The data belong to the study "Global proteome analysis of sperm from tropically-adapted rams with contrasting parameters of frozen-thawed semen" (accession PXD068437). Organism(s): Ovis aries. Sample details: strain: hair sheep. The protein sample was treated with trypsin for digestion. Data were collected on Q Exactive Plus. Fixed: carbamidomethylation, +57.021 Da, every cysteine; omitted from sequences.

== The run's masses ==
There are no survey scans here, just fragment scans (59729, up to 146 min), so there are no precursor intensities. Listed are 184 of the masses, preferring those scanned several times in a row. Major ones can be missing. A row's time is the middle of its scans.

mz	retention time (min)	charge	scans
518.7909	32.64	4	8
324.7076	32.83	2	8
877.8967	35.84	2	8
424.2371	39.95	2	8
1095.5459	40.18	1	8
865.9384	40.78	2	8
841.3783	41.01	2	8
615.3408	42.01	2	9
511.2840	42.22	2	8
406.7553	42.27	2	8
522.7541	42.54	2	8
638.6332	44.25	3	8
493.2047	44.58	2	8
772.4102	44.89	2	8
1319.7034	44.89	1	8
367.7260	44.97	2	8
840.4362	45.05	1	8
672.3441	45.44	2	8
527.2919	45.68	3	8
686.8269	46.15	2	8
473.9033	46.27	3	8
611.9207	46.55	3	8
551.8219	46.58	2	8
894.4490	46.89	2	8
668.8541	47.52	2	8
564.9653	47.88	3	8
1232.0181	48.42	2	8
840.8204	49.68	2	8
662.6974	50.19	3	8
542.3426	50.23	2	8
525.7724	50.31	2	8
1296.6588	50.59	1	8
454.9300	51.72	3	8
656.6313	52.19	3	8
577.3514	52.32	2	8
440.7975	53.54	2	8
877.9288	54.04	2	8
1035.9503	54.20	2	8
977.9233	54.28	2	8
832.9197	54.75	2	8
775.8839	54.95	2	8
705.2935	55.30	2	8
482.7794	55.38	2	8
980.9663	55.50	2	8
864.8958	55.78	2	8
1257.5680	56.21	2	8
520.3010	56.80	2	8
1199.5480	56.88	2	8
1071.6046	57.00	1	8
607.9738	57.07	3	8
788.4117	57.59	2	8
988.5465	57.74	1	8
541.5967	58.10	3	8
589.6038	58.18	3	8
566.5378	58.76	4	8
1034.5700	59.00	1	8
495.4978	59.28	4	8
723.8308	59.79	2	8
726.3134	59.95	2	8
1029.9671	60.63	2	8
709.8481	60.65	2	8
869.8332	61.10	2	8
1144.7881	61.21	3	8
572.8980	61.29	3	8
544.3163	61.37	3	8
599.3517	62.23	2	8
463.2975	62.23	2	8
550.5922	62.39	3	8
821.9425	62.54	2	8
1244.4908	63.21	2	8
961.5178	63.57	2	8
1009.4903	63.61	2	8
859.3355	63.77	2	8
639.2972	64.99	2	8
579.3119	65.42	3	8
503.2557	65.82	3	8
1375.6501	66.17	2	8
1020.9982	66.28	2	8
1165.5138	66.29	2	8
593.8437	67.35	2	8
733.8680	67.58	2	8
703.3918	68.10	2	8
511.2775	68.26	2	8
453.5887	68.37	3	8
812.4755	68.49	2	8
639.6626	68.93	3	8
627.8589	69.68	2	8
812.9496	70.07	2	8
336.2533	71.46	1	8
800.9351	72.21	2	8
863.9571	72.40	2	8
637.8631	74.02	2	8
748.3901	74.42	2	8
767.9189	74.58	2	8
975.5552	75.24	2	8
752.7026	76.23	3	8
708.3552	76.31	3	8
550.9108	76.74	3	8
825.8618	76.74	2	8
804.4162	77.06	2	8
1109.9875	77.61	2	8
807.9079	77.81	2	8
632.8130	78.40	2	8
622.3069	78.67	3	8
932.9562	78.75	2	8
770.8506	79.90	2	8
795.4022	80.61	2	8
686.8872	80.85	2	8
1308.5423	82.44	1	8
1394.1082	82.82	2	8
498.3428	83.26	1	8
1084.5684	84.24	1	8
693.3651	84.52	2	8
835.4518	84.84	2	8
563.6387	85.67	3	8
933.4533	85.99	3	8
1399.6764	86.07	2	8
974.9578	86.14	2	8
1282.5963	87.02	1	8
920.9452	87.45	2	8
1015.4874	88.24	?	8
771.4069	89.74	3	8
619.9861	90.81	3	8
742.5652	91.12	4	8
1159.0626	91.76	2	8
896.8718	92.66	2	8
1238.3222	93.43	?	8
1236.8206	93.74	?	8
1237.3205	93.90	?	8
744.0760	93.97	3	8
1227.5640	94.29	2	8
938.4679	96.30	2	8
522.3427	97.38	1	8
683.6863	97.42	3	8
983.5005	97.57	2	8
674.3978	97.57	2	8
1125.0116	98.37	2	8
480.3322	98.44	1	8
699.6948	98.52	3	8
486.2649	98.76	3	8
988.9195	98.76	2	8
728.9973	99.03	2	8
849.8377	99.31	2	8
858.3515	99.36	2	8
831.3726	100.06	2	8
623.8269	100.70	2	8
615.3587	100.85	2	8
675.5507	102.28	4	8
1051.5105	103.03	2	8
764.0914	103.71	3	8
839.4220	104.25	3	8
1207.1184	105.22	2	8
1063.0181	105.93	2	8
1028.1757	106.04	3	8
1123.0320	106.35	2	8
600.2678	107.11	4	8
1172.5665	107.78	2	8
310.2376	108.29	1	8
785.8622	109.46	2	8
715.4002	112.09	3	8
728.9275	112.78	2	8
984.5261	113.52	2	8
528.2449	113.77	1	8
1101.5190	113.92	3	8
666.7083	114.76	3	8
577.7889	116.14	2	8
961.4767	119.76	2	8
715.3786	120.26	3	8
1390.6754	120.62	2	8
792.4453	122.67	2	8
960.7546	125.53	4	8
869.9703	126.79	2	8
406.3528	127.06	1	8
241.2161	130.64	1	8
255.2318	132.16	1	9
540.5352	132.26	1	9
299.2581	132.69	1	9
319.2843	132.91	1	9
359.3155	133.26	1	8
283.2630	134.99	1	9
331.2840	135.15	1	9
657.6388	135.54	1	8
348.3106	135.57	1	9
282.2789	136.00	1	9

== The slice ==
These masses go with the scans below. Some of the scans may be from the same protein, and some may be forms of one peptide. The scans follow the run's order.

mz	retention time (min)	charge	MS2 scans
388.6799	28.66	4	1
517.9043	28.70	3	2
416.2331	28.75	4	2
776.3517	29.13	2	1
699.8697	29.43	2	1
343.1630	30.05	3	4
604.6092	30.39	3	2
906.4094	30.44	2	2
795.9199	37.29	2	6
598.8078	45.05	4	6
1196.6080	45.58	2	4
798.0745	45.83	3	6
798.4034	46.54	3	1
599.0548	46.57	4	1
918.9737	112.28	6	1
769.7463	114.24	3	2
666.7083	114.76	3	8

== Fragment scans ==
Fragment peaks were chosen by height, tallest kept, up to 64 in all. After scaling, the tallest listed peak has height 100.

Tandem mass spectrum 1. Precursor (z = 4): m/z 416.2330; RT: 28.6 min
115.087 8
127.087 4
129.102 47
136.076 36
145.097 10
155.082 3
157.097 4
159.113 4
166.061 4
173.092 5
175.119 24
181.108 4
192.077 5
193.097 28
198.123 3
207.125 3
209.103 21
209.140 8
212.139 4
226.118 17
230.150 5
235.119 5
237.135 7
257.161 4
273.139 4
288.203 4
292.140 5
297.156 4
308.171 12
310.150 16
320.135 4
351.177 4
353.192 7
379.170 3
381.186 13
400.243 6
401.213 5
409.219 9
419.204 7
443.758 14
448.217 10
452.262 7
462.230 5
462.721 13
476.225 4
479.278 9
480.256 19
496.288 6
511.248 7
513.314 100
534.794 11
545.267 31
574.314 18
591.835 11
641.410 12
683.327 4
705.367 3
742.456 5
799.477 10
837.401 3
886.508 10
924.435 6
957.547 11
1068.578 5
Peaks accounted for: y(1)+ +R at 175.119 | y(2)+ +L at 288.203 | y(4)+ +PQ at 513.314 | y(4)++ at 257.161 | y(5)+ +K at 641.410 | y(6)+ +T at 742.456 | y(7)+ +G at 799.477 | y(7)++ at 400.243 | y(8)+ +S at 886.508 | y(8)++ at 443.758 | y(9)+ +A at 957.547 | y(9)++ at 479.278 | y(11)++ +PQ at 591.835 | b(2)+ +AT at 173.092 | b(4)+ +AH at 381.186 | b(5)+ +V at 480.256 | b(7)+ +PQ at 705.367 | y(4)-NH3+ at 496.288 | y(10)-NH3+ at 1068.578 | y(10)-NH3++ at 534.794 | b(2)-H2O+ at 155.082 | b(3)-H2O+ at 226.118 | a(2)+ at 145.097 | a(4)+ at 353.192 | a(5)+ at 452.262 | internal AH-CO at 181.108 | internal AH at 209.103 | internal HV-CO at 209.140 | internal TK-H2O at 212.139 | internal TK at 230.150 | internal HV at 237.135 | internal TAH-H2O at 292.140 | internal PQA at 297.156 | internal AHV at 308.171 | internal TAH at 310.150 | internal TAHV at 409.219
Peptide: ATAHVPQASGTKPQLR
Estimated confidence: 99%
Other contenders: nothing close

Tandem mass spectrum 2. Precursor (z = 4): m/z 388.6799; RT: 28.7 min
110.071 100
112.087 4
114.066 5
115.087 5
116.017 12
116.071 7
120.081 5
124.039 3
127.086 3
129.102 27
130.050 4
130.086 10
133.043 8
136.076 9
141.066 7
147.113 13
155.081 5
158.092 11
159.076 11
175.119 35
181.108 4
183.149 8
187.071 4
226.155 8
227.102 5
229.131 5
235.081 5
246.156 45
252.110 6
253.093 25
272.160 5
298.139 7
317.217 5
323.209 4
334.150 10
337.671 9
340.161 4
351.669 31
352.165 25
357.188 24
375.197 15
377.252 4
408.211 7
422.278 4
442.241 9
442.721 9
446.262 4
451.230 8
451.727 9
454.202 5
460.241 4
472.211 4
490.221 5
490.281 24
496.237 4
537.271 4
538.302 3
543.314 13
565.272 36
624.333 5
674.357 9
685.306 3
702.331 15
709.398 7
Peaks accounted for: y(1)+ +R at 175.119 | y(2)+ +A at 246.156 | y(3)+ +E at 375.197 | y(4)+ +D at 490.221 | b(2)+ +HD at 253.093 | b(3)+ +V at 352.165 | b(4)+ +V at 451.230 | b(5)+ +N at 565.272 | b(6)+ +H at 702.331 | b(6)++ at 351.669 | b(7)++ +L at 408.211 | b(8)++ +S at 451.727 | y(1)-NH3+ at 158.092 | y(2)-NH3+ at 229.131 | y(3)-H2O+ at 357.188 | b(2)-H2O+ at 235.081 | b(3)-H2O+ at 334.150 | b(6)-NH3+ at 685.306 | b(8)-H2O++ at 442.721 | internal NH at 252.110 | imm. H at 110.071 | imm. R-NH3 at 112.087 | imm. C(cam) at 133.043
Peptide: HDVVNHLSCDEAR
Estimated confidence: 99%
Other contenders: nothing close

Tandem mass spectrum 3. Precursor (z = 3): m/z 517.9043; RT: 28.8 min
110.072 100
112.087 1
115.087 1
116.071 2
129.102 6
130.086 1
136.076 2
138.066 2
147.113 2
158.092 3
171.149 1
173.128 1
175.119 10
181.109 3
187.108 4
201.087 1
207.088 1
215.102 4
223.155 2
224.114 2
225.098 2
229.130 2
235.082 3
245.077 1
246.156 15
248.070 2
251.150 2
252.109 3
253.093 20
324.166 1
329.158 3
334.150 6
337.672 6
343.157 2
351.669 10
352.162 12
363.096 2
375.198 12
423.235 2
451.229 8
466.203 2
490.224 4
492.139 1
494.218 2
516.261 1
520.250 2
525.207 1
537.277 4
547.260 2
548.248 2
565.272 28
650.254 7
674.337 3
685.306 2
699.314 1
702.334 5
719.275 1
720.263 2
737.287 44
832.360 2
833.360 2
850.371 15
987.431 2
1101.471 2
Same neutral mass as scan 2, in a different charge state and at about the same time. Recurring here: scan 2's b(4)+, b(5)+, b(6)+, b(6)++, y(1)+, y(2)+, y(3)+ and y(4)+.
Peaks accounted for: y(1)+ +R at 175.119 | y(2)+ +A at 246.156 | y(3)+ +E at 375.198 | y(4)+ +D at 490.224 | y(5)+ +C at 650.254 | y(6)+ +S at 737.287 | y(7)+ +L at 850.371 | y(8)+ +H at 987.431 | y(8)++ at 494.218 | y(9)+ +N at 1101.471 | b(2)+ +HD at 253.093 | b(3)+ +V at 352.162 | b(4)+ +V at 451.229 | b(5)+ +N at 565.272 | b(6)+ +H at 702.334 | b(6)++ at 351.669 | y(1)-NH3+ at 158.092 | y(2)-NH3+ at 229.130 | y(6)-H2O+ at 719.275 | y(6)-NH3+ at 720.263 | y(7)-H2O+ at 832.360 | y(12)-NH3++ at 699.314 | b(2)-H2O+ at 235.082 | b(3)-H2O+ at 334.150 | b(5)-H2O+ at 547.260 | b(5)-NH3+ at 548.248 | b(6)-NH3+ at 685.306 | b(6)-NH3++ at 343.157 | a(2)+ at 225.098 | a(3)+ at 324.166 | a(4)+ at 423.235 | a(5)+ at 537.277 | a(6)+ at 674.337 | internal DV-CO at 187.108 | internal EA at 201.087 | internal DV at 215.102 | internal HL-CO at 223.155 | internal NH-CO at 224.114 | internal DE at 245.077 | internal SC at 248.070 | internal HL at 251.150 | internal NH at 252.109 | internal SCD at 363.096 | internal SCDE at 492.139 | imm. H at 110.072 | imm. R-NH3 at 112.087 | y(7)-H2O+ isotope at 833.360
Peptide: HDVVNHLSCDEAR
Estimated confidence: 99%
Other contenders: nothing close

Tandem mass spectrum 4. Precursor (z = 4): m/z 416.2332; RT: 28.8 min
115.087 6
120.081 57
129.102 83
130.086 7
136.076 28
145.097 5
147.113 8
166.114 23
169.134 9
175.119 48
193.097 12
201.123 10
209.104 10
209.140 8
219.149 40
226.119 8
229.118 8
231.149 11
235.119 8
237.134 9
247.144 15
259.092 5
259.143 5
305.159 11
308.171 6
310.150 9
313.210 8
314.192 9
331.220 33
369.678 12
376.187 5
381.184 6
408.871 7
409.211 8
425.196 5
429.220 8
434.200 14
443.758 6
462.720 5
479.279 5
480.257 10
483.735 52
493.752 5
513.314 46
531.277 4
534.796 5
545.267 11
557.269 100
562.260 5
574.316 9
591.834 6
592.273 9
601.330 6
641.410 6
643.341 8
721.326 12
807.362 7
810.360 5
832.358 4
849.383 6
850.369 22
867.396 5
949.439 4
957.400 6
Same precursor as scan 1 and at about the same time. Recurring here: that scan's b(4)+, b(5)+, y(1)+, y(4)+, y(5)+, y(8)++, y(9)++ and y(11)++.
Peaks accounted for: y(1)+ +R at 175.119 | y(4)+ +PQL at 513.314 | y(5)+ +K at 641.410 | y(8)++ +SGT at 443.758 | y(9)++ +A at 479.279 | y(11)++ +PQ at 591.834 | b(4)+ at 381.184 | b(5)+ +V at 480.257 | y(10)-NH3++ at 534.796 | b(3)-H2O+ at 226.119 | a(2)+ at 145.097
Peptide: ATAHVPQASGTKPQLR
Estimated confidence: 90%
Other contenders: nothing close

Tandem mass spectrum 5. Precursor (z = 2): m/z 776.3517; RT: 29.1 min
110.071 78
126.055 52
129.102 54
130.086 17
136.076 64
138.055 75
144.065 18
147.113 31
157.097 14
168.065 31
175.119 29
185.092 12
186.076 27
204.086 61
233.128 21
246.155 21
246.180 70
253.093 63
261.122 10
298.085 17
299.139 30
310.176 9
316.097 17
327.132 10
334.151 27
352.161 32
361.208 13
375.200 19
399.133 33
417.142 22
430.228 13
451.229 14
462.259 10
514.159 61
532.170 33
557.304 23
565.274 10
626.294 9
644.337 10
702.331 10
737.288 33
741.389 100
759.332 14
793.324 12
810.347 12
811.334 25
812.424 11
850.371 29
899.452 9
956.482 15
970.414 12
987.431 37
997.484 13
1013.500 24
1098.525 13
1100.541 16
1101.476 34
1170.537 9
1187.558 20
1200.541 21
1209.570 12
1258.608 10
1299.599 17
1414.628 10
The same neutral mass as scan 2, at another charge and at about the same time. Recurring here: scan 2's b(2)+, b(3)+, b(4)+, b(5)+, b(6)+, y(1)+, y(2)+ and y(3)+.
Peaks accounted for: y(1)+ +R at 175.119 | y(2)+ +A at 246.155 | y(3)+ +E at 375.200 | y(6)+ +SCD at 737.288 | y(7)+ +L at 850.371 | y(8)+ +H at 987.431 | y(9)+ +N at 1101.476 | y(10)+ +V at 1200.541 | y(11)+ +V at 1299.599 | y(12)+ +D at 1414.628 | b(2)+ +HD at 253.093 | b(3)+ +V at 352.161 | b(4)+ +V at 451.229 | b(5)+ +N at 565.274 | b(6)+ +H at 702.331 | b(3)-H2O+ at 334.151 | imm. H at 110.071
Peptide: HDVVNHLSCDEAR
Estimated confidence: 99%
Other contenders: nothing close

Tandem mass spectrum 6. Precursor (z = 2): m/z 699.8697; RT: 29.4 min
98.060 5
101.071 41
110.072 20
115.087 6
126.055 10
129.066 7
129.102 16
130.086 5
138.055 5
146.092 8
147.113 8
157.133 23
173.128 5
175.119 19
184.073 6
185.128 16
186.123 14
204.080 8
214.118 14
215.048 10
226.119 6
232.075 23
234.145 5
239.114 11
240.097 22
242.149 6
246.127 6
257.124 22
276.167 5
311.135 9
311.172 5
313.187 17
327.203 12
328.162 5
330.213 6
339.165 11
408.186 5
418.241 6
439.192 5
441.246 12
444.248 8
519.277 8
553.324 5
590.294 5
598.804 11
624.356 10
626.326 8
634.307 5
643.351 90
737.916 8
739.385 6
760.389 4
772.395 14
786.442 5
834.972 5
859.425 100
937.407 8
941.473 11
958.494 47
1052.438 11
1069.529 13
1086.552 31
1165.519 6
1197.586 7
Peaks accounted for: y(1)+ +R at 175.119 | y(2)+ +T at 276.167 | y(4)+ +AA at 418.241 | y(6)+ +PQ at 643.351 | y(7)+ +E at 772.395 | y(8)+ +S at 859.425 | y(9)+ +V at 958.494 | y(10)+ +Q at 1086.552 | b(2)+ +AL at 185.128 | b(3)+ +Q at 313.187 | b(4)+ +Q at 441.246 | y(6)-NH3+ at 626.326 | y(9)-NH3+ at 941.473 | y(10)-NH3+ at 1069.529 | y(11)-NH3+ at 1197.586 | y(11)-H2O++ at 598.804 | a(2)+ at 157.133 | internal PQ at 226.119 | internal LQ at 242.149 | internal QQ at 257.124 | imm. Q at 101.071
Peptide: ALQQVSEPQAATR
Estimated confidence: 99%
Other contenders: nothing close
Looks chimeric with: QAQQAMDAHLQR/2 at m/z 698.84, with b(3)+ at 328.162 | y(4)+ at 553.324 | y(5)+ at 624.356 | y(6)+ at 739.385

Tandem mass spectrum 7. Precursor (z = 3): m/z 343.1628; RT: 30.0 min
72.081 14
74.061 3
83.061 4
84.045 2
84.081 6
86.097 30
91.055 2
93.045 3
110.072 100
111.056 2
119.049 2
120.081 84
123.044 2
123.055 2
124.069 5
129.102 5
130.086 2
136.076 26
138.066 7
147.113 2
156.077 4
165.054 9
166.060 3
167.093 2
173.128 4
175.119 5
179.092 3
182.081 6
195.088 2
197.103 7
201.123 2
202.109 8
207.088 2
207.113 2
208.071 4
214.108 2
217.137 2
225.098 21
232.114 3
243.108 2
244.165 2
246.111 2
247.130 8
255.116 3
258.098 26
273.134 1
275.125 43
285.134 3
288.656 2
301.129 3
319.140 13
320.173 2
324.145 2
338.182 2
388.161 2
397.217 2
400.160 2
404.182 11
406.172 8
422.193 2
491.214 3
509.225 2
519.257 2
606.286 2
Peaks accounted for: y(1)+ +K at 147.113 | y(1)++ at 74.061 | y(4)+ +MCA at 509.225 | y(4)++ at 255.116 | y(5)++ +Q at 319.140 | b(5)+ at 519.257 | y(1)-H2O+ at 129.102 | y(1)-NH3+ at 130.086 | y(2)-NH3+ at 201.123 | y(4)-H2O+ at 491.214 | imm. V at 72.081 | imm. Q-NH3 at 84.045 | imm. K-NH3 at 84.081 | imm. F at 120.081
Peptide: SVFGQMCAK
Estimated confidence: 55%
Other contenders: another sequence or form - 45%

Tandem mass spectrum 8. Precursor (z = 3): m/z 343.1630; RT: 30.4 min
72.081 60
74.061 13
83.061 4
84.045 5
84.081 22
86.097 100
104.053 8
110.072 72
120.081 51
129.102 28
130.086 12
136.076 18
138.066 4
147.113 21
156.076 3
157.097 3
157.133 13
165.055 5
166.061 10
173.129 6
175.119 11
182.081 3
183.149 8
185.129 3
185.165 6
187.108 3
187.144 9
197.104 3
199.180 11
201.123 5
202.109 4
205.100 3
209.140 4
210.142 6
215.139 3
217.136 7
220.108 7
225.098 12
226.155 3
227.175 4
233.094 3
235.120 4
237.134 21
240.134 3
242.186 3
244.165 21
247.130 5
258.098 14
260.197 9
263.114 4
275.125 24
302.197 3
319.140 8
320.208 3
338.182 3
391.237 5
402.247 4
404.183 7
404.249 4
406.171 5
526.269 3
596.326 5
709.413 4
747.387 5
Peaks accounted for: y(1)+ +K at 147.113 | y(1)++ at 74.061 | y(5)++ at 319.140 | b(2)+ +SV at 187.108 | y(1)-H2O+ at 129.102 | y(1)-NH3+ at 130.086 | y(2)-NH3+ at 201.123 | imm. V at 72.081 | imm. Q-NH3 at 84.045 | imm. K-NH3 at 84.081 | imm. M at 104.053 | imm. F at 120.081
Peptide: SVFGQMCAK
Estimated confidence: 55%
Other contenders: another sequence or form - 45%

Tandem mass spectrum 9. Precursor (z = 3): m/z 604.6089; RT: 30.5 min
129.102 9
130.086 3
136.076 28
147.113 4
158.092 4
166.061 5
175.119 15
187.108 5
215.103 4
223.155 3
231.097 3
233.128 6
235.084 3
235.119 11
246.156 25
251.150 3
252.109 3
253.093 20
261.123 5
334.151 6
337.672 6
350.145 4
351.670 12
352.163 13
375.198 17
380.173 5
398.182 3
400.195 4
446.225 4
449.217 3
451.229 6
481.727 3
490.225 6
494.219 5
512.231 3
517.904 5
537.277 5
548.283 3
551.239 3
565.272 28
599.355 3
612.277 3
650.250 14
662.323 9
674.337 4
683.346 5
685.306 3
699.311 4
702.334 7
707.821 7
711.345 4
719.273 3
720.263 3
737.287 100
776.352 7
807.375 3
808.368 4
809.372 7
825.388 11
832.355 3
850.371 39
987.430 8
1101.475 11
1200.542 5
Compared with scan 3, this peptide measures about 260.11 Da heavier. Shared peaks include scan 3's y(3)+, y(4)+, y(5)+, y(6)+, y(7)+, y(8)+, y(8)++ and y(9)+. Moved by the same mass, divided by the ion's charge: that scan's b(3)+ to 612.277 (b(5)+ here), b(4)+ to 711.345 (b(6)+ here), b(5)+ to 825.388 (b(7)+ here), b(6)++ to 481.727 (b(8)++ here).
Peaks accounted for: y(1)+ +R at 175.119 | y(2)+ +A at 246.156 | y(3)+ +E at 375.198 | y(4)+ +D at 490.225 | y(5)+ +C at 650.250 | y(6)+ +S at 737.287 | y(7)+ +L at 850.371 | y(8)+ +H at 987.430 | y(8)++ at 494.219 | y(9)+ +N at 1101.475 | y(9)++ at 551.239 | y(10)+ +V at 1200.542 | y(12)++ +DV at 707.821 | y(13)++ +H at 776.352 | y(13)+++ at 517.904 | b(2)+ +YP at 261.123 | b(3)+ +H at 398.182 | b(5)+ +DV at 612.277 | b(6)+ +V at 711.345 | b(7)+ +N at 825.388 | b(8)++ +H at 481.727 | y(1)-NH3+ at 158.092 | y(6)-H2O+ at 719.273 | y(6)-NH3+ at 720.263 | y(7)-H2O+ at 832.355 | y(12)-NH3++ at 699.311 | b(3)-H2O+ at 380.173 | b(7)-H2O+ at 807.375 | b(7)-NH3+ at 808.368 | a(2)+ at 233.128 | a(6)+ at 683.346 | internal DV-CO at 187.108 | internal DV at 215.103 | internal HL-CO at 223.155 | internal PH at 235.119 | internal HL at 251.150 | internal NH at 252.109 | internal HD at 253.093 | internal PHD at 350.145 | internal HDV at 352.163 | internal PHDV at 449.217 | internal HDVV at 451.229 | internal PHDVV at 548.283 | internal PHDVVN at 662.323 | imm. Y at 136.076
Peptide: YPHDVVNHLSCDEAR
Estimated confidence: 99%
Other contenders: nothing close

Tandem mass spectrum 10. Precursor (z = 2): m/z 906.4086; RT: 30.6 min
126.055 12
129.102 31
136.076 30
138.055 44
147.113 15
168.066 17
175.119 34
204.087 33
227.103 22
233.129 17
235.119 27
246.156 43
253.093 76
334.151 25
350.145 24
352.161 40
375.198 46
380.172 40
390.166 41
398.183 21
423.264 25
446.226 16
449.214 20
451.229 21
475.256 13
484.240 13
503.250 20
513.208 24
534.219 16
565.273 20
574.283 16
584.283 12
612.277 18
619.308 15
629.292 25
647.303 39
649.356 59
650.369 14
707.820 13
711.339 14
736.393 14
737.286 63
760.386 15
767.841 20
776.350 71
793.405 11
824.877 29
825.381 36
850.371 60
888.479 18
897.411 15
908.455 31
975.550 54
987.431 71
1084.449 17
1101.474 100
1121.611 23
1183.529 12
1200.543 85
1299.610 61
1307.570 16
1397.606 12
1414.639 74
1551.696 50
The same neutral mass as scan 9, in a different charge state and at about the same time. Recurring here: scan 9's y(3)+, y(6)+, y(7)+, y(8)+, y(9)+, y(10)+, y(12)++ and y(13)++.
Peaks accounted for: y(1)+ +R at 175.119 | y(2)+ +A at 246.156 | y(3)+ +E at 375.198 | y(6)+ +SCD at 737.286 | y(7)+ +L at 850.371 | y(8)+ +H at 987.431 | y(9)+ +N at 1101.474 | y(10)+ +V at 1200.543 | y(11)+ +V at 1299.610 | y(12)+ +D at 1414.639 | y(12)++ at 707.820 | y(13)+ +H at 1551.696 | y(13)++ at 776.350 | y(14)++ +P at 824.877 | b(3)+ +YPH at 398.183 | b(4)+ +D at 513.208 | b(5)+ +V at 612.277 | b(6)+ +V at 711.339 | b(7)+ +N at 825.381 | y(9)-NH3+ at 1084.449 | y(12)-NH3+ at 1397.606 | y(13)-NH3++ at 767.841 | b(3)-H2O+ at 380.172 | a(2)+ at 233.129 | a(5)+ at 584.283 | prec-H2O++ at 897.411 | internal PH at 235.119 | internal HD at 253.093 | internal PHD at 350.145 | internal HDV at 352.161 | internal PHDV at 449.214 | internal HDVV at 451.229 | imm. Y at 136.076
Peptide: YPHDVVNHLSCDEAR
Estimated confidence: 99%
Other contenders: nothing close

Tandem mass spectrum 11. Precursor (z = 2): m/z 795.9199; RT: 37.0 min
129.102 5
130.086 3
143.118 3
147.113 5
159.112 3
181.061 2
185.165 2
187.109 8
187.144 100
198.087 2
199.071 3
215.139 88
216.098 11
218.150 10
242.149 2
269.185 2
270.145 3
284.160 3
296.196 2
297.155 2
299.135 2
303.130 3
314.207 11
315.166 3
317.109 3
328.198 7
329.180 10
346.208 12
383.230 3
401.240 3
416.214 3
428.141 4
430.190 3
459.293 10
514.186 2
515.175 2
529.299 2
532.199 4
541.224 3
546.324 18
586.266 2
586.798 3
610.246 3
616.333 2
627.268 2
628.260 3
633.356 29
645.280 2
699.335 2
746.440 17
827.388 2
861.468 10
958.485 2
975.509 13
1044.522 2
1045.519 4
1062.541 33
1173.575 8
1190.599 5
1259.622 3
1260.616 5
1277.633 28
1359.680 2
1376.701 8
Peaks accounted for: y(1)+ +K at 147.113 | y(2)+ +A at 218.150 | y(3)+ +Q at 346.208 | y(4)+ +L at 459.293 | y(5)+ +S at 546.324 | y(6)+ +S at 633.356 | y(7)+ +L at 746.440 | y(8)+ +D at 861.468 | y(9)+ +N at 975.509 | y(10)+ +S at 1062.541 | y(11)+ +Q at 1190.599 | y(12)+ +S at 1277.633 | y(13)+ +V at 1376.701 | b(2)+ +TL at 215.139 | b(3)+ +V at 314.207 | b(4)+ +S at 401.240 | b(5)+ +Q at 529.299 | b(6)+ +S at 616.333 | b(9)+ +NDL at 958.485 | b(10)+ +S at 1045.519 | y(1)-H2O+ at 129.102 | y(1)-NH3+ at 130.086 | y(3)-H2O+ at 328.198 | y(3)-NH3+ at 329.180 | y(10)-H2O+ at 1044.522 | y(11)-NH3+ at 1173.575 | y(11)-H2O++ at 586.798 | y(12)-H2O+ at 1259.622 | y(12)-NH3+ at 1260.616 | y(13)-NH3+ at 1359.680 | b(3)-H2O+ at 296.196 | b(4)-H2O+ at 383.230 | b(8)-H2O+ at 827.388 | a(2)+ at 187.144 | internal VS-CO at 159.112 | internal VS at 187.109 | internal SQ-H2O at 198.087 | internal SQ at 216.098 | internal LQ at 242.149 | internal VSQ-H2O at 297.155 | internal SQS at 303.130 | internal VSQ at 315.166 | internal SND at 317.109 | internal SSLQ at 416.214 | internal SNDL at 430.190
Peptide: TLVSQSNDLSSLQAK
Estimated confidence: 99%
Other contenders: nothing close

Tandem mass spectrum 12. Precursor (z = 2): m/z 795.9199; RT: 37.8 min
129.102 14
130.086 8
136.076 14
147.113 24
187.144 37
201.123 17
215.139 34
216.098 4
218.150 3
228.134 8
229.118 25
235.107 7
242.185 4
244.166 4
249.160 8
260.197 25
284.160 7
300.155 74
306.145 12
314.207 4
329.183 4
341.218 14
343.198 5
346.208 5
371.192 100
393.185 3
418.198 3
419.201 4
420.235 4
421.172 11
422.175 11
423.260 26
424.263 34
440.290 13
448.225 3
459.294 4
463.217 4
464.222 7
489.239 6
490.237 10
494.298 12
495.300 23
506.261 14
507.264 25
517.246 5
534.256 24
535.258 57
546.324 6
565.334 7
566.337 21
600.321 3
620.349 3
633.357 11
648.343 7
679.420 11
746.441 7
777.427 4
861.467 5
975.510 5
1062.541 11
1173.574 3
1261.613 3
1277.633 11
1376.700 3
The same precursor as scan 11. Shared peaks include scan 11's y(5)+, y(6)+, y(7)+, y(8)+, y(9)+, y(10)+, y(12)+ and y(13)+.
Peaks accounted for: y(1)+ +K at 147.113 | y(2)+ +A at 218.150 | y(3)+ +Q at 346.208 | y(4)+ +L at 459.294 | y(5)+ +S at 546.324 | y(6)+ +S at 633.357 | y(7)+ +L at 746.441 | y(8)+ +D at 861.467 | y(9)+ +N at 975.510 | y(10)+ +S at 1062.541 | y(12)+ +SQ at 1277.633 | y(13)+ +V at 1376.700 | b(2)+ +TL at 215.139 | b(3)+ +V at 314.207 | y(1)-H2O+ at 129.102 | y(1)-NH3+ at 130.086 | y(2)-NH3+ at 201.123 | y(3)-NH3+ at 329.183 | y(11)-NH3+ at 1173.574 | a(2)+ at 187.144
Peptide: TLVSQSNDLSSLQAK
Estimated confidence: 99%
Other contenders: nothing close

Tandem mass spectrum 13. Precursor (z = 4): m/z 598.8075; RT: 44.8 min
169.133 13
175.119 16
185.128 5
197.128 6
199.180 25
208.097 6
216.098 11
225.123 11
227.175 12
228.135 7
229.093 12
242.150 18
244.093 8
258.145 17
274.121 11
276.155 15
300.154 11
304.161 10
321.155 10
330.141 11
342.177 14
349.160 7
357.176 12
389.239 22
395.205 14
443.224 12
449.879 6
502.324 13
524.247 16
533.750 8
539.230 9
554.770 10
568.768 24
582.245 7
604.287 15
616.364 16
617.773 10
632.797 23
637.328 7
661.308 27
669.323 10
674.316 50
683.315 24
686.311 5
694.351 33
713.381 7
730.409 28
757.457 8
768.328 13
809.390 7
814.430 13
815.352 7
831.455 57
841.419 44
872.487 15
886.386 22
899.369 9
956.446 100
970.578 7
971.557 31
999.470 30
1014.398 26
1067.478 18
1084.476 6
Peaks accounted for: y(2)+ +EK at 276.155 | y(3)+ +L at 389.239 | y(4)+ +L at 502.324 | y(5)+ +N at 616.364 | y(6)+ +N at 730.409 | y(7)+ +T at 831.455 | b(2)+ +LC at 274.121 | b(5)+ +QHF at 686.311 | b(6)+ +E at 815.352 | b(7)+ +A at 886.386 | b(8)+ +L at 999.470 | b(9)++ +H at 568.768 | b(10)++ +A at 604.287 | b(11)++ +G at 632.797 | b(12)++ +T at 683.315 | y(2)-H2O+ at 258.145 | y(6)-NH3+ at 713.381 | y(7)-NH3+ at 814.430 | b(12)-H2O++ at 674.316 | internal TNN at 330.141 | internal NNL at 342.177 | internal TNNL at 443.224
Peptide: LCQHFEALHAGTPVTNNLLEK
Estimated confidence: 99%
Other contenders: nothing close

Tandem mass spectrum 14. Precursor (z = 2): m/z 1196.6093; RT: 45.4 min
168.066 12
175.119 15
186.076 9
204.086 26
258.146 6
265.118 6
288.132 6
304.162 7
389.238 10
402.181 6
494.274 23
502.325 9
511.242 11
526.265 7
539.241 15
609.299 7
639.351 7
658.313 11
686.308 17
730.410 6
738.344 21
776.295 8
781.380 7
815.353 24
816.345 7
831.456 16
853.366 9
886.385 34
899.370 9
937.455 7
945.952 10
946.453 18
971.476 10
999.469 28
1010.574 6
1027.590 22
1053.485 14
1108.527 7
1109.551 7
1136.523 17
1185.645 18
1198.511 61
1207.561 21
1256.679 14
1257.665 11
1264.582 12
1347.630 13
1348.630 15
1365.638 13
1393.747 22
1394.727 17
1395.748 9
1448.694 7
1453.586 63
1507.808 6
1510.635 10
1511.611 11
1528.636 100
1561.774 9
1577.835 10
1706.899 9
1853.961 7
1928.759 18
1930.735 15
Same neutral mass as scan 13, at another charge. Shared peaks include scan 13's b(5)+, b(6)+, b(7)+, b(8)+, y(3)+, y(4)+, y(6)+ and y(7)+.
Peaks accounted for: y(3)+ +LEK at 389.238 | y(4)+ +L at 502.325 | y(6)+ +NN at 730.410 | y(7)+ +T at 831.456 | y(9)+ +PV at 1027.590 | y(11)+ +GT at 1185.645 | y(12)+ +A at 1256.679 | y(13)+ +H at 1393.747 | y(15)+ +AL at 1577.835 | y(16)+ +E at 1706.899 | y(17)+ +F at 1853.961 | b(3)+ +LCQ at 402.181 | b(4)+ +H at 539.241 | b(5)+ +F at 686.308 | b(6)+ +E at 815.353 | b(7)+ +A at 886.385 | b(8)+ +L at 999.469 | b(9)+ +H at 1136.523 | b(10)+ +A at 1207.561 | b(11)+ +G at 1264.582 | b(12)+ +T at 1365.638 | b(14)+ +PV at 1561.774 | b(14)++ at 781.380 | b(17)++ +TNN at 945.952 | y(2)-H2O+ at 258.146 | b(12)-H2O+ at 1347.630 | b(12)-NH3+ at 1348.630 | a(4)+ at 511.242 | a(5)+ at 658.313 | a(8)+ at 971.476 | a(9)+ at 1108.527 | b(17)++ isotope at 946.453
Peptide: LCQHFEALHAGTPVTNNLLEK
Estimated confidence: 99%
Other contenders: nothing close

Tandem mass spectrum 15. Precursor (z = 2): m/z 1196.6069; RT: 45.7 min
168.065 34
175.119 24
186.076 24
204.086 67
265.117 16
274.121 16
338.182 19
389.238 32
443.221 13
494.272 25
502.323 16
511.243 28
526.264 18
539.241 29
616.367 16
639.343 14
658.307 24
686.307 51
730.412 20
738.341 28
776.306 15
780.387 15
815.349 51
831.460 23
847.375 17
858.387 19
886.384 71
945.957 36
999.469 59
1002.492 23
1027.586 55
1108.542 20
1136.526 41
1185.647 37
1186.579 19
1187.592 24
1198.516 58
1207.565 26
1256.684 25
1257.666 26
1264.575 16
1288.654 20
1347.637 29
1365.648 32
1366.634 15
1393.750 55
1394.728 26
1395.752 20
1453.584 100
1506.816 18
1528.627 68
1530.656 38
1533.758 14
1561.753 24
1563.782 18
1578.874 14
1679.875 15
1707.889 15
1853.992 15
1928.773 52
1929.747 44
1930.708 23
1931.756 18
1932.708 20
Same neutral mass as scan 13, at another charge. Recurring here: that scan's b(6)+, b(7)+, b(8)+, y(3)+, y(4)+, y(5)+, y(6)+ and y(7)+.
Peaks accounted for: y(3)+ +LEK at 389.238 | y(4)+ +L at 502.323 | y(5)+ +N at 616.367 | y(6)+ +N at 730.412 | y(7)+ +T at 831.460 | y(9)+ +PV at 1027.586 | y(11)+ +GT at 1185.647 | y(12)+ +A at 1256.684 | y(13)+ +H at 1393.750 | y(14)+ +L at 1506.816 | y(17)+ +FEA at 1853.992 | b(2)+ +LC at 274.121 | b(4)+ +QH at 539.241 | b(5)+ +F at 686.307 | b(6)+ +E at 815.349 | b(7)+ +A at 886.384 | b(8)+ +L at 999.469 | b(9)+ +H at 1136.526 | b(10)+ +A at 1207.565 | b(11)+ +G at 1264.575 | b(12)+ +T at 1365.648 | b(14)+ +PV at 1561.753 | b(17)++ +TNN at 945.957 | b(18)++ +L at 1002.492 | b(12)-H2O+ at 1347.637 | a(4)+ at 511.243 | a(7)+ at 858.387 | a(9)+ at 1108.542 | a(14)+ at 1533.758 | prec-H2O++ at 1187.592 | internal PVTNN at 526.264 | internal PVTNNL at 639.343
Peptide: LCQHFEALHAGTPVTNNLLEK
Estimated confidence: 99%
Other contenders: nothing close

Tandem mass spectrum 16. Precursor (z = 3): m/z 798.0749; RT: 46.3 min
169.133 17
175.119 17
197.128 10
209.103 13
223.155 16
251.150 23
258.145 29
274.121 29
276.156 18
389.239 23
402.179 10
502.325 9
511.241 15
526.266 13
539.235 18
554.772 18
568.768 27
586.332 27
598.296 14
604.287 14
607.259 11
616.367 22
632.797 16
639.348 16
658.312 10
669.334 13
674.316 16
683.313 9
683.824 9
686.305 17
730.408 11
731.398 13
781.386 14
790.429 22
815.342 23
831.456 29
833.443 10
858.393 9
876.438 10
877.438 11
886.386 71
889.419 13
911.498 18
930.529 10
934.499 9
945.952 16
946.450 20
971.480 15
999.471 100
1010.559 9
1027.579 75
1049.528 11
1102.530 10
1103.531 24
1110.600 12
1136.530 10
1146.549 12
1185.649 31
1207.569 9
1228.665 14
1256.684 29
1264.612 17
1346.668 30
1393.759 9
The same neutral mass as scan 14, in a different charge state. Recurring here: that scan's b(17)++, y(3)+, y(4)+, y(6)+, y(7)+, y(9)+, y(11)+ and y(12)+.
Peaks accounted for: y(2)+ +EK at 276.156 | y(3)+ +L at 389.239 | y(4)+ +L at 502.325 | y(5)+ +N at 616.367 | y(6)+ +N at 730.408 | y(7)+ +T at 831.456 | y(8)+ +V at 930.529 | y(9)+ +P at 1027.579 | y(11)+ +GT at 1185.649 | y(12)+ +A at 1256.684 | b(2)+ +LC at 274.121 | b(3)+ +Q at 402.179 | b(4)+ +H at 539.235 | b(5)+ +F at 686.305 | b(6)+ +E at 815.342 | b(7)+ +A at 886.386 | b(8)+ +L at 999.471 | b(9)+ +H at 1136.530 | b(9)++ at 568.768 | b(10)+ +A at 1207.569 | b(10)++ at 604.287 | b(11)++ +G at 632.797 | b(14)++ +TPV at 781.386 | b(17)++ +TNN at 945.952 | y(2)-H2O+ at 258.145 | y(9)-NH3+ at 1010.559 | b(12)-H2O++ at 674.316 | a(4)+ at 511.241 | a(5)+ at 658.312 | a(7)+ at 858.393 | a(8)+ at 971.480 | internal PV-CO at 169.133 | internal PV at 197.128 | internal HA at 209.103 | internal LH-CO at 223.155 | internal LH at 251.150 | internal PVTNN at 526.266 | internal PVTNNL at 639.348 | b(17)++ isotope at 946.450
Peptide: LCQHFEALHAGTPVTNNLLEK
Estimated confidence: 99%
Other contenders: nothing close

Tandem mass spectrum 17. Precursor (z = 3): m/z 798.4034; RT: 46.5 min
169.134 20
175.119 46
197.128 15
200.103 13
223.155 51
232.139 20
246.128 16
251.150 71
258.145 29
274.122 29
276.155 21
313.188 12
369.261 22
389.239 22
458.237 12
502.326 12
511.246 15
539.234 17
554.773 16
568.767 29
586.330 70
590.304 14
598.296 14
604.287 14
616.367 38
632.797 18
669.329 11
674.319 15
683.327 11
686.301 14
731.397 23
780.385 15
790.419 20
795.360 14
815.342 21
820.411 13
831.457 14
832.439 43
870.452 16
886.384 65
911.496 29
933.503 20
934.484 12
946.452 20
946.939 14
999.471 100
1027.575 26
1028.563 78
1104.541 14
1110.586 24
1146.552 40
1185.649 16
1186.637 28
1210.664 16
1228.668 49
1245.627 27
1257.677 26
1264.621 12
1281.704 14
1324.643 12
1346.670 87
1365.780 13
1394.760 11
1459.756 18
Relative to scan 14, the neutral mass is about 0.98 Da heavier. Shared peaks include that scan's b(4)+, b(5)+, b(6)+, b(7)+, b(8)+, y(3)+ and y(4)+. Moved by the same mass, divided by the ion's charge: that scan's b(17)++ to 946.452, y(6)+ to 731.397, y(7)+ to 832.439, y(9)+ to 1028.563, y(11)+ to 1186.637.
Peaks accounted for: y(2)+ +EK at 276.155 | y(3)+ +L at 389.239 | y(4)+ +L at 502.326 | y(5)+ +N at 616.367 | y(6)+ +N(deam) at 731.397 | y(7)+ +T at 832.439 | y(9)+ +PV at 1028.563 | y(11)+ +GT at 1186.637 | y(12)+ +A at 1257.677 | b(2)+ +LC at 274.122 | b(4)+ +QH at 539.234 | b(5)+ +F at 686.301 | b(6)+ +E at 815.342 | b(7)+ +A at 886.384 | b(8)+ +L at 999.471 | b(9)++ +H at 568.767 | b(10)++ +A at 604.287 | b(11)++ +G at 632.797 | b(12)++ +T at 683.327 | b(17)++ at 946.452 | y(2)-H2O+ at 258.145 | b(12)-H2O++ at 674.319 | a(2)+ at 246.128 | a(4)+ at 511.246 | internal PV-CO at 169.134 | internal PV at 197.128 | internal LH-CO at 223.155 | internal LH at 251.150
Peptide: LCQHFEALHAGTPVTN(deam)NLLEK
Estimated confidence: 90%
Other contenders: LCQHFEALHAGTPVTNN(deam)LLEK - 5%
The doubt is over which residue is modified.

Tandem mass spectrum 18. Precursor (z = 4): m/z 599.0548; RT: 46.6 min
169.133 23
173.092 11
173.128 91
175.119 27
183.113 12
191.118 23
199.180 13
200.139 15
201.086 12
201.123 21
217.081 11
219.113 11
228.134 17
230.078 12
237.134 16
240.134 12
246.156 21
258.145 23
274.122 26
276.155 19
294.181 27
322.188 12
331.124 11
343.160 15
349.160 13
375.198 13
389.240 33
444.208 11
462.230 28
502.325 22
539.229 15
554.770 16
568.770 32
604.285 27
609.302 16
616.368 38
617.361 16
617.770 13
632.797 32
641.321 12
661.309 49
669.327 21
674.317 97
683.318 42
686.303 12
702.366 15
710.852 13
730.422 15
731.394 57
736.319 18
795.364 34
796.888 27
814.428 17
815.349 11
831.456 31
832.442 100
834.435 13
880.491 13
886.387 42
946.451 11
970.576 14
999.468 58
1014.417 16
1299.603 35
Same neutral mass as scan 17, at another charge and at about the same time. The peaks in common include that scan's b(12)++, b(17)++, y(2)+, y(3)+, y(4)+, y(5)+, y(6)+ and y(7)+.
Peaks accounted for: y(2)+ +EK at 276.155 | y(3)+ +L at 389.240 | y(4)+ +L at 502.325 | y(5)+ +N at 616.368 | y(6)+ +N(deam) at 731.394 | y(7)+ +T at 832.442 | b(2)+ +LC at 274.122 | b(4)+ +QH at 539.229 | b(5)+ +F at 686.303 | b(6)+ +E at 815.349 | b(7)+ +A at 886.387 | b(8)+ +L at 999.468 | b(9)++ +H at 568.770 | b(10)++ +A at 604.285 | b(11)++ +G at 632.797 | b(12)++ +T at 683.318 | b(17)++ at 946.451 | y(2)-H2O+ at 258.145 | y(7)-H2O+ at 814.428 | b(12)-H2O++ at 674.317 | internal EA-CO at 173.092 | internal VT-CO at 173.128 | internal VT-H2O at 183.113 | internal NL-CO at 200.139 | internal EA at 201.086 | internal VT at 201.123 | internal TN(deam) at 217.081 | internal NL at 228.134 | internal N(deam)N at 230.078 | internal ALH at 322.188 | internal TN(deam)N at 331.124 | internal N(deam)NL at 343.160 | internal TN(deam)NL at 444.208
Peptide: LCQHFEALHAGTPVTN(deam)NLLEK
Estimated confidence: 95%
Other contenders: nothing close

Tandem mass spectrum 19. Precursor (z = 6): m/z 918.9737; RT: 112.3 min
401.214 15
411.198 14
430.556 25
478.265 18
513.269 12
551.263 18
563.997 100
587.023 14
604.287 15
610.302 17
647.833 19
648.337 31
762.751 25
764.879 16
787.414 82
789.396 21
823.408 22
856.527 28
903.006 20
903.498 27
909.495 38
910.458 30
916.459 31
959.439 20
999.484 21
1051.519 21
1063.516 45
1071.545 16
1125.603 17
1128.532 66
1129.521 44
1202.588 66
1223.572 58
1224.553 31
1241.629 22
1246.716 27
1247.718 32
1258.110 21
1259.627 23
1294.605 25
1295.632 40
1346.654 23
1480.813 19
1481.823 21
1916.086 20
Peaks accounted for: -
Peptide: none found

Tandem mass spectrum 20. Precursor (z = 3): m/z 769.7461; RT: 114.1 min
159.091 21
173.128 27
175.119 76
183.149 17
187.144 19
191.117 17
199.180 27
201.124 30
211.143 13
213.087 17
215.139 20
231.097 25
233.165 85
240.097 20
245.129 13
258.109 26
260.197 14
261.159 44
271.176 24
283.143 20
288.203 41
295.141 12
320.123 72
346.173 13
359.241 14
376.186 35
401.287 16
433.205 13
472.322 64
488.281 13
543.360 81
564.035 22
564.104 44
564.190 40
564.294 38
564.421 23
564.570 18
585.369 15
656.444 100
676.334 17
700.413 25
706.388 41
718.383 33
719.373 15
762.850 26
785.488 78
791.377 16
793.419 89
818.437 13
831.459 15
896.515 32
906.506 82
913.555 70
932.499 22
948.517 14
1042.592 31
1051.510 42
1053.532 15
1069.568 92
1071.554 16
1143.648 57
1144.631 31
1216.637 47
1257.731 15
Peaks accounted for: y(1)+ +R at 175.119 | y(2)+ +L at 288.203 | y(3)+ +I at 401.287 | y(4)+ +A at 472.322 | y(5)+ +A at 543.360 | y(6)+ +L at 656.444 | y(7)+ +E at 785.488 | y(8)+ +Q at 913.555 | y(9)+ +E at 1042.592 | y(10)+ +T at 1143.648 | b(2)+ +LF at 261.159 | b(3)+ +D at 376.186 | b(9)+ at 1051.510 | y(2)-NH3+ at 271.176 | y(8)-NH3+ at 896.515 | a(2)+ at 233.165 | internal IT-CO at 187.144 | internal TE-H2O at 213.087 | internal IT at 215.139 | internal TE at 231.097 | internal EQ-H2O at 240.097 | internal EQ at 258.109 | internal DGF at 320.123 | internal DGFI at 433.205
Peptide: LFDLDKDGFITEQELAAILR
Estimated confidence: 99%
Other contenders: nothing close

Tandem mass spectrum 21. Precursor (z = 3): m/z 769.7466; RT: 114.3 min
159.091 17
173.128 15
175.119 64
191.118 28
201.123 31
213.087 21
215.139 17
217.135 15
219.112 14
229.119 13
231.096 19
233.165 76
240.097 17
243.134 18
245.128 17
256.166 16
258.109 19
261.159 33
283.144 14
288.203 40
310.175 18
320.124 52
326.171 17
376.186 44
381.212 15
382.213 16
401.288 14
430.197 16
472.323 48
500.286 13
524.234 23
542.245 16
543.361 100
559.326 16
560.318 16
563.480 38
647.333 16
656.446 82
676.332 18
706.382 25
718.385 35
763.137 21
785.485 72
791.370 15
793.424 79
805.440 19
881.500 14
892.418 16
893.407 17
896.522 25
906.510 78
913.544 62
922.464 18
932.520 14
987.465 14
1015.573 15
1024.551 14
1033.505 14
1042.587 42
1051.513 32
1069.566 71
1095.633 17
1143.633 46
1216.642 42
The same precursor as scan 20 and at about the same time. Shared peaks include scan 20's y(3)+, y(4)+, y(5)+, y(6)+, y(7)+, y(8)+, y(9)+ and y(10)+.
Peaks accounted for: y(1)+ +R at 175.119 | y(2)+ +L at 288.203 | y(3)+ +I at 401.288 | y(4)+ +A at 472.323 | y(5)+ +A at 543.361 | y(6)+ +L at 656.446 | y(7)+ +E at 785.485 | y(8)+ +Q at 913.544 | y(9)+ +E at 1042.587 | y(10)+ +T at 1143.633 | b(2)+ +LF at 261.159 | b(3)+ +D at 376.186 | b(9)+ at 1051.513 | y(8)-NH3+ at 896.522 | b(9)-H2O+ at 1033.505 | a(2)+ at 233.165 | internal DL-CO at 201.123 | internal TE-H2O at 213.087 | internal IT at 215.139 | internal DL at 229.119 | internal TE at 231.096 | internal EQ-H2O at 240.097 | internal EL at 243.134 | internal LAA at 256.166 | internal EQ at 258.109 | internal DGF at 320.124
Peptide: LFDLDKDGFITEQELAAILR
Estimated confidence: 99%
Other contenders: nothing close

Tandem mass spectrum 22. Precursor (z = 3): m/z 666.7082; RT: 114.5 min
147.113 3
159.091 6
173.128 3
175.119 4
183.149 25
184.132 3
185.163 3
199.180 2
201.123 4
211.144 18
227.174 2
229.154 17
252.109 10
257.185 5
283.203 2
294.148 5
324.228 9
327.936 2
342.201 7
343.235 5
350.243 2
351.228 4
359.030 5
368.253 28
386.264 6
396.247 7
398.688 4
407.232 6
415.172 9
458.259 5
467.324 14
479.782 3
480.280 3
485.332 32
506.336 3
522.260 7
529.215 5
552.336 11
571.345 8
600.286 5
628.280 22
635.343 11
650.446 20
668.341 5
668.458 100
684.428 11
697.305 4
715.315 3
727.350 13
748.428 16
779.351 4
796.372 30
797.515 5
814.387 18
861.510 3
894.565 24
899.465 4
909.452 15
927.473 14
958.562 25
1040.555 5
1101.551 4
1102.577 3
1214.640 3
Peaks accounted for: y(1)+ +K at 147.113 | y(2)+ +M(ox) at 294.148 | y(3)+ +L at 407.232 | y(4)+ +D at 522.260 | y(5)+ +L at 635.343 | y(6)+ +I at 748.428 | y(7)+ +I at 861.510 | y(8)+ +P at 958.562 | y(8)++ at 479.782 | b(2)+ +NH at 252.109 | b(3)+ +Y at 415.172 | b(5)+ +GG at 529.215 | b(6)+ +V at 628.280 | b(7)+ +V at 727.350 | b(8)+ +S at 814.387 | b(9)+ +L at 927.473 | b(10)+ +I at 1040.555 | y(3)-CH4SO+ at 343.235 | y(4)-CH4SO+ at 458.259 | y(5)-CH4SO+ at 571.345 | y(6)-CH4SO+ at 684.428 | y(7)-CH4SO+ at 797.515 | y(8)-CH4SO+ at 894.565 | b(8)-H2O+ at 796.372 | b(8)-H2O++ at 398.688 | b(9)-H2O+ at 909.452 | a(6)+ at 600.286 | internal LIP at 324.228 | internal ILD at 342.201 | internal PIILD at 552.336 | y(8)++ isotope at 480.280
Peptide: NHYGGVVSLIPIILDLM(ox)K
Estimated confidence: 99%
Other contenders: nothing close

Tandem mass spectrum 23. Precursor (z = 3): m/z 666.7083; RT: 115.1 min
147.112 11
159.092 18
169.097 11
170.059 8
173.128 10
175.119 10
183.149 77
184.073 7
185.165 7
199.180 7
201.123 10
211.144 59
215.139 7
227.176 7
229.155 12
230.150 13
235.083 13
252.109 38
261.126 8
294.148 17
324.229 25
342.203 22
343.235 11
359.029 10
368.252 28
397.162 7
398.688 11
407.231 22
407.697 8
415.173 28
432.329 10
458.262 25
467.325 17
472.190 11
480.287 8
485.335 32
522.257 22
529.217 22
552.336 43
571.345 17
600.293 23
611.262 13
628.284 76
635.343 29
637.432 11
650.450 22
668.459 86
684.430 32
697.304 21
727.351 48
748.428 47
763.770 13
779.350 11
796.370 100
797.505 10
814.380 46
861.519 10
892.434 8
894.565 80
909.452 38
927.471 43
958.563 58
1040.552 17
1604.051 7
Same precursor as scan 22. Recurring here: scan 22's y(1)+, y(2)+, y(3)+, y(4)+, y(5)+, y(6)+, y(7)+ and y(8)+.
Peaks accounted for: y(1)+ +K at 147.112 | y(2)+ +M(ox) at 294.148 | y(3)+ +L at 407.231 | y(4)+ +D at 522.257 | y(5)+ +L at 635.343 | y(6)+ +I at 748.428 | y(7)+ +I at 861.519 | y(8)+ +P at 958.563 | b(2)+ +NH at 252.109 | b(3)+ +Y at 415.173 | b(4)+ +G at 472.190 | b(5)+ +G at 529.217 | b(6)+ +V at 628.284 | b(7)+ +V at 727.351 | b(8)+ +S at 814.380 | b(8)++ at 407.697 | b(9)+ +L at 927.471 | b(10)+ +I at 1040.552 | y(2)-CH4SO+ at 230.150 | y(3)-CH4SO+ at 343.235 | y(4)-CH4SO+ at 458.262 | y(5)-CH4SO+ at 571.345 | y(6)-CH4SO+ at 684.430 | y(8)-CH4SO+ at 894.565 | b(2)-NH3+ at 235.083 | b(3)-H2O+ at 397.162 | b(6)-NH3+ at 611.262 | b(8)-H2O+ at 796.370 | b(8)-H2O++ at 398.688 | b(9)-H2O+ at 909.452 | a(6)+ at 600.293 | internal SL-CO at 173.128 | internal IP-CO at 183.149 | internal LI-CO at 199.180 | internal SL at 201.123 | internal IP at 211.144 | internal LI at 227.176 | internal LM(ox) at 261.126 | internal LIP at 324.229 | internal ILD at 342.203 | internal PIILD at 552.336
Peptide: NHYGGVVSLIPIILDLM(ox)K
Estimated confidence: 99%
Other contenders: nothing close

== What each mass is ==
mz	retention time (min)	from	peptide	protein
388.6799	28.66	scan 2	HDVVNHLSCDEAR	SPACA9
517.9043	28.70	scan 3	HDVVNHLSCDEAR	SPACA9
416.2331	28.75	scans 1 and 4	ATAHVPQASGTKPQLR	SPACA9
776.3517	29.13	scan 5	HDVVNHLSCDEAR	SPACA9
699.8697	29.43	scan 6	ALQQVSEPQAATR	SPACA9
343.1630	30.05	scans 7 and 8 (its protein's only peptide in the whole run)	SVFGQMCAK (uncertain)	HERC2, if the peptide is right (rests on one peptide)
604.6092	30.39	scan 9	YPHDVVNHLSCDEAR	SPACA9
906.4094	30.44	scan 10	YPHDVVNHLSCDEAR	SPACA9
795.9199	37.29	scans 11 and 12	TLVSQSNDLSSLQAK	SPACA9
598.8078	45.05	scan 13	LCQHFEALHAGTPVTNNLLEK	SPACA9
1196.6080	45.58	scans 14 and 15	LCQHFEALHAGTPVTNNLLEK	SPACA9
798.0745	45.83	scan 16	LCQHFEALHAGTPVTNNLLEK	SPACA9
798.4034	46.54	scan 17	LCQHFEALHAGTPVTN(deam)NLLEK (site uncertain)	SPACA9
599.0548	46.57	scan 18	LCQHFEALHAGTPVTN(deam)NLLEK	SPACA9
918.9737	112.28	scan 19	unknown	-
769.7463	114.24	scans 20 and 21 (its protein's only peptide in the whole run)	LFDLDKDGFITEQELAAILR	EF-hand domain-containing protein (A0A836D827) (rests on one peptide)
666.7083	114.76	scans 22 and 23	NHYGGVVSLIPIILDLM(ox)K	SPACA9

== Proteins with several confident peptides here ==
- Scans 1, 2, 3, 4, 5, 6, 9, 10, 11, 12, 13, 14, 15, 16, 17, 18, 22 and 23: 7 peptides of Sperm acrosome associated 9 (SPACA9, A0AC11BZL4). These scans cover residues 80-100, 103-150 and 163-191 of its 224 residues.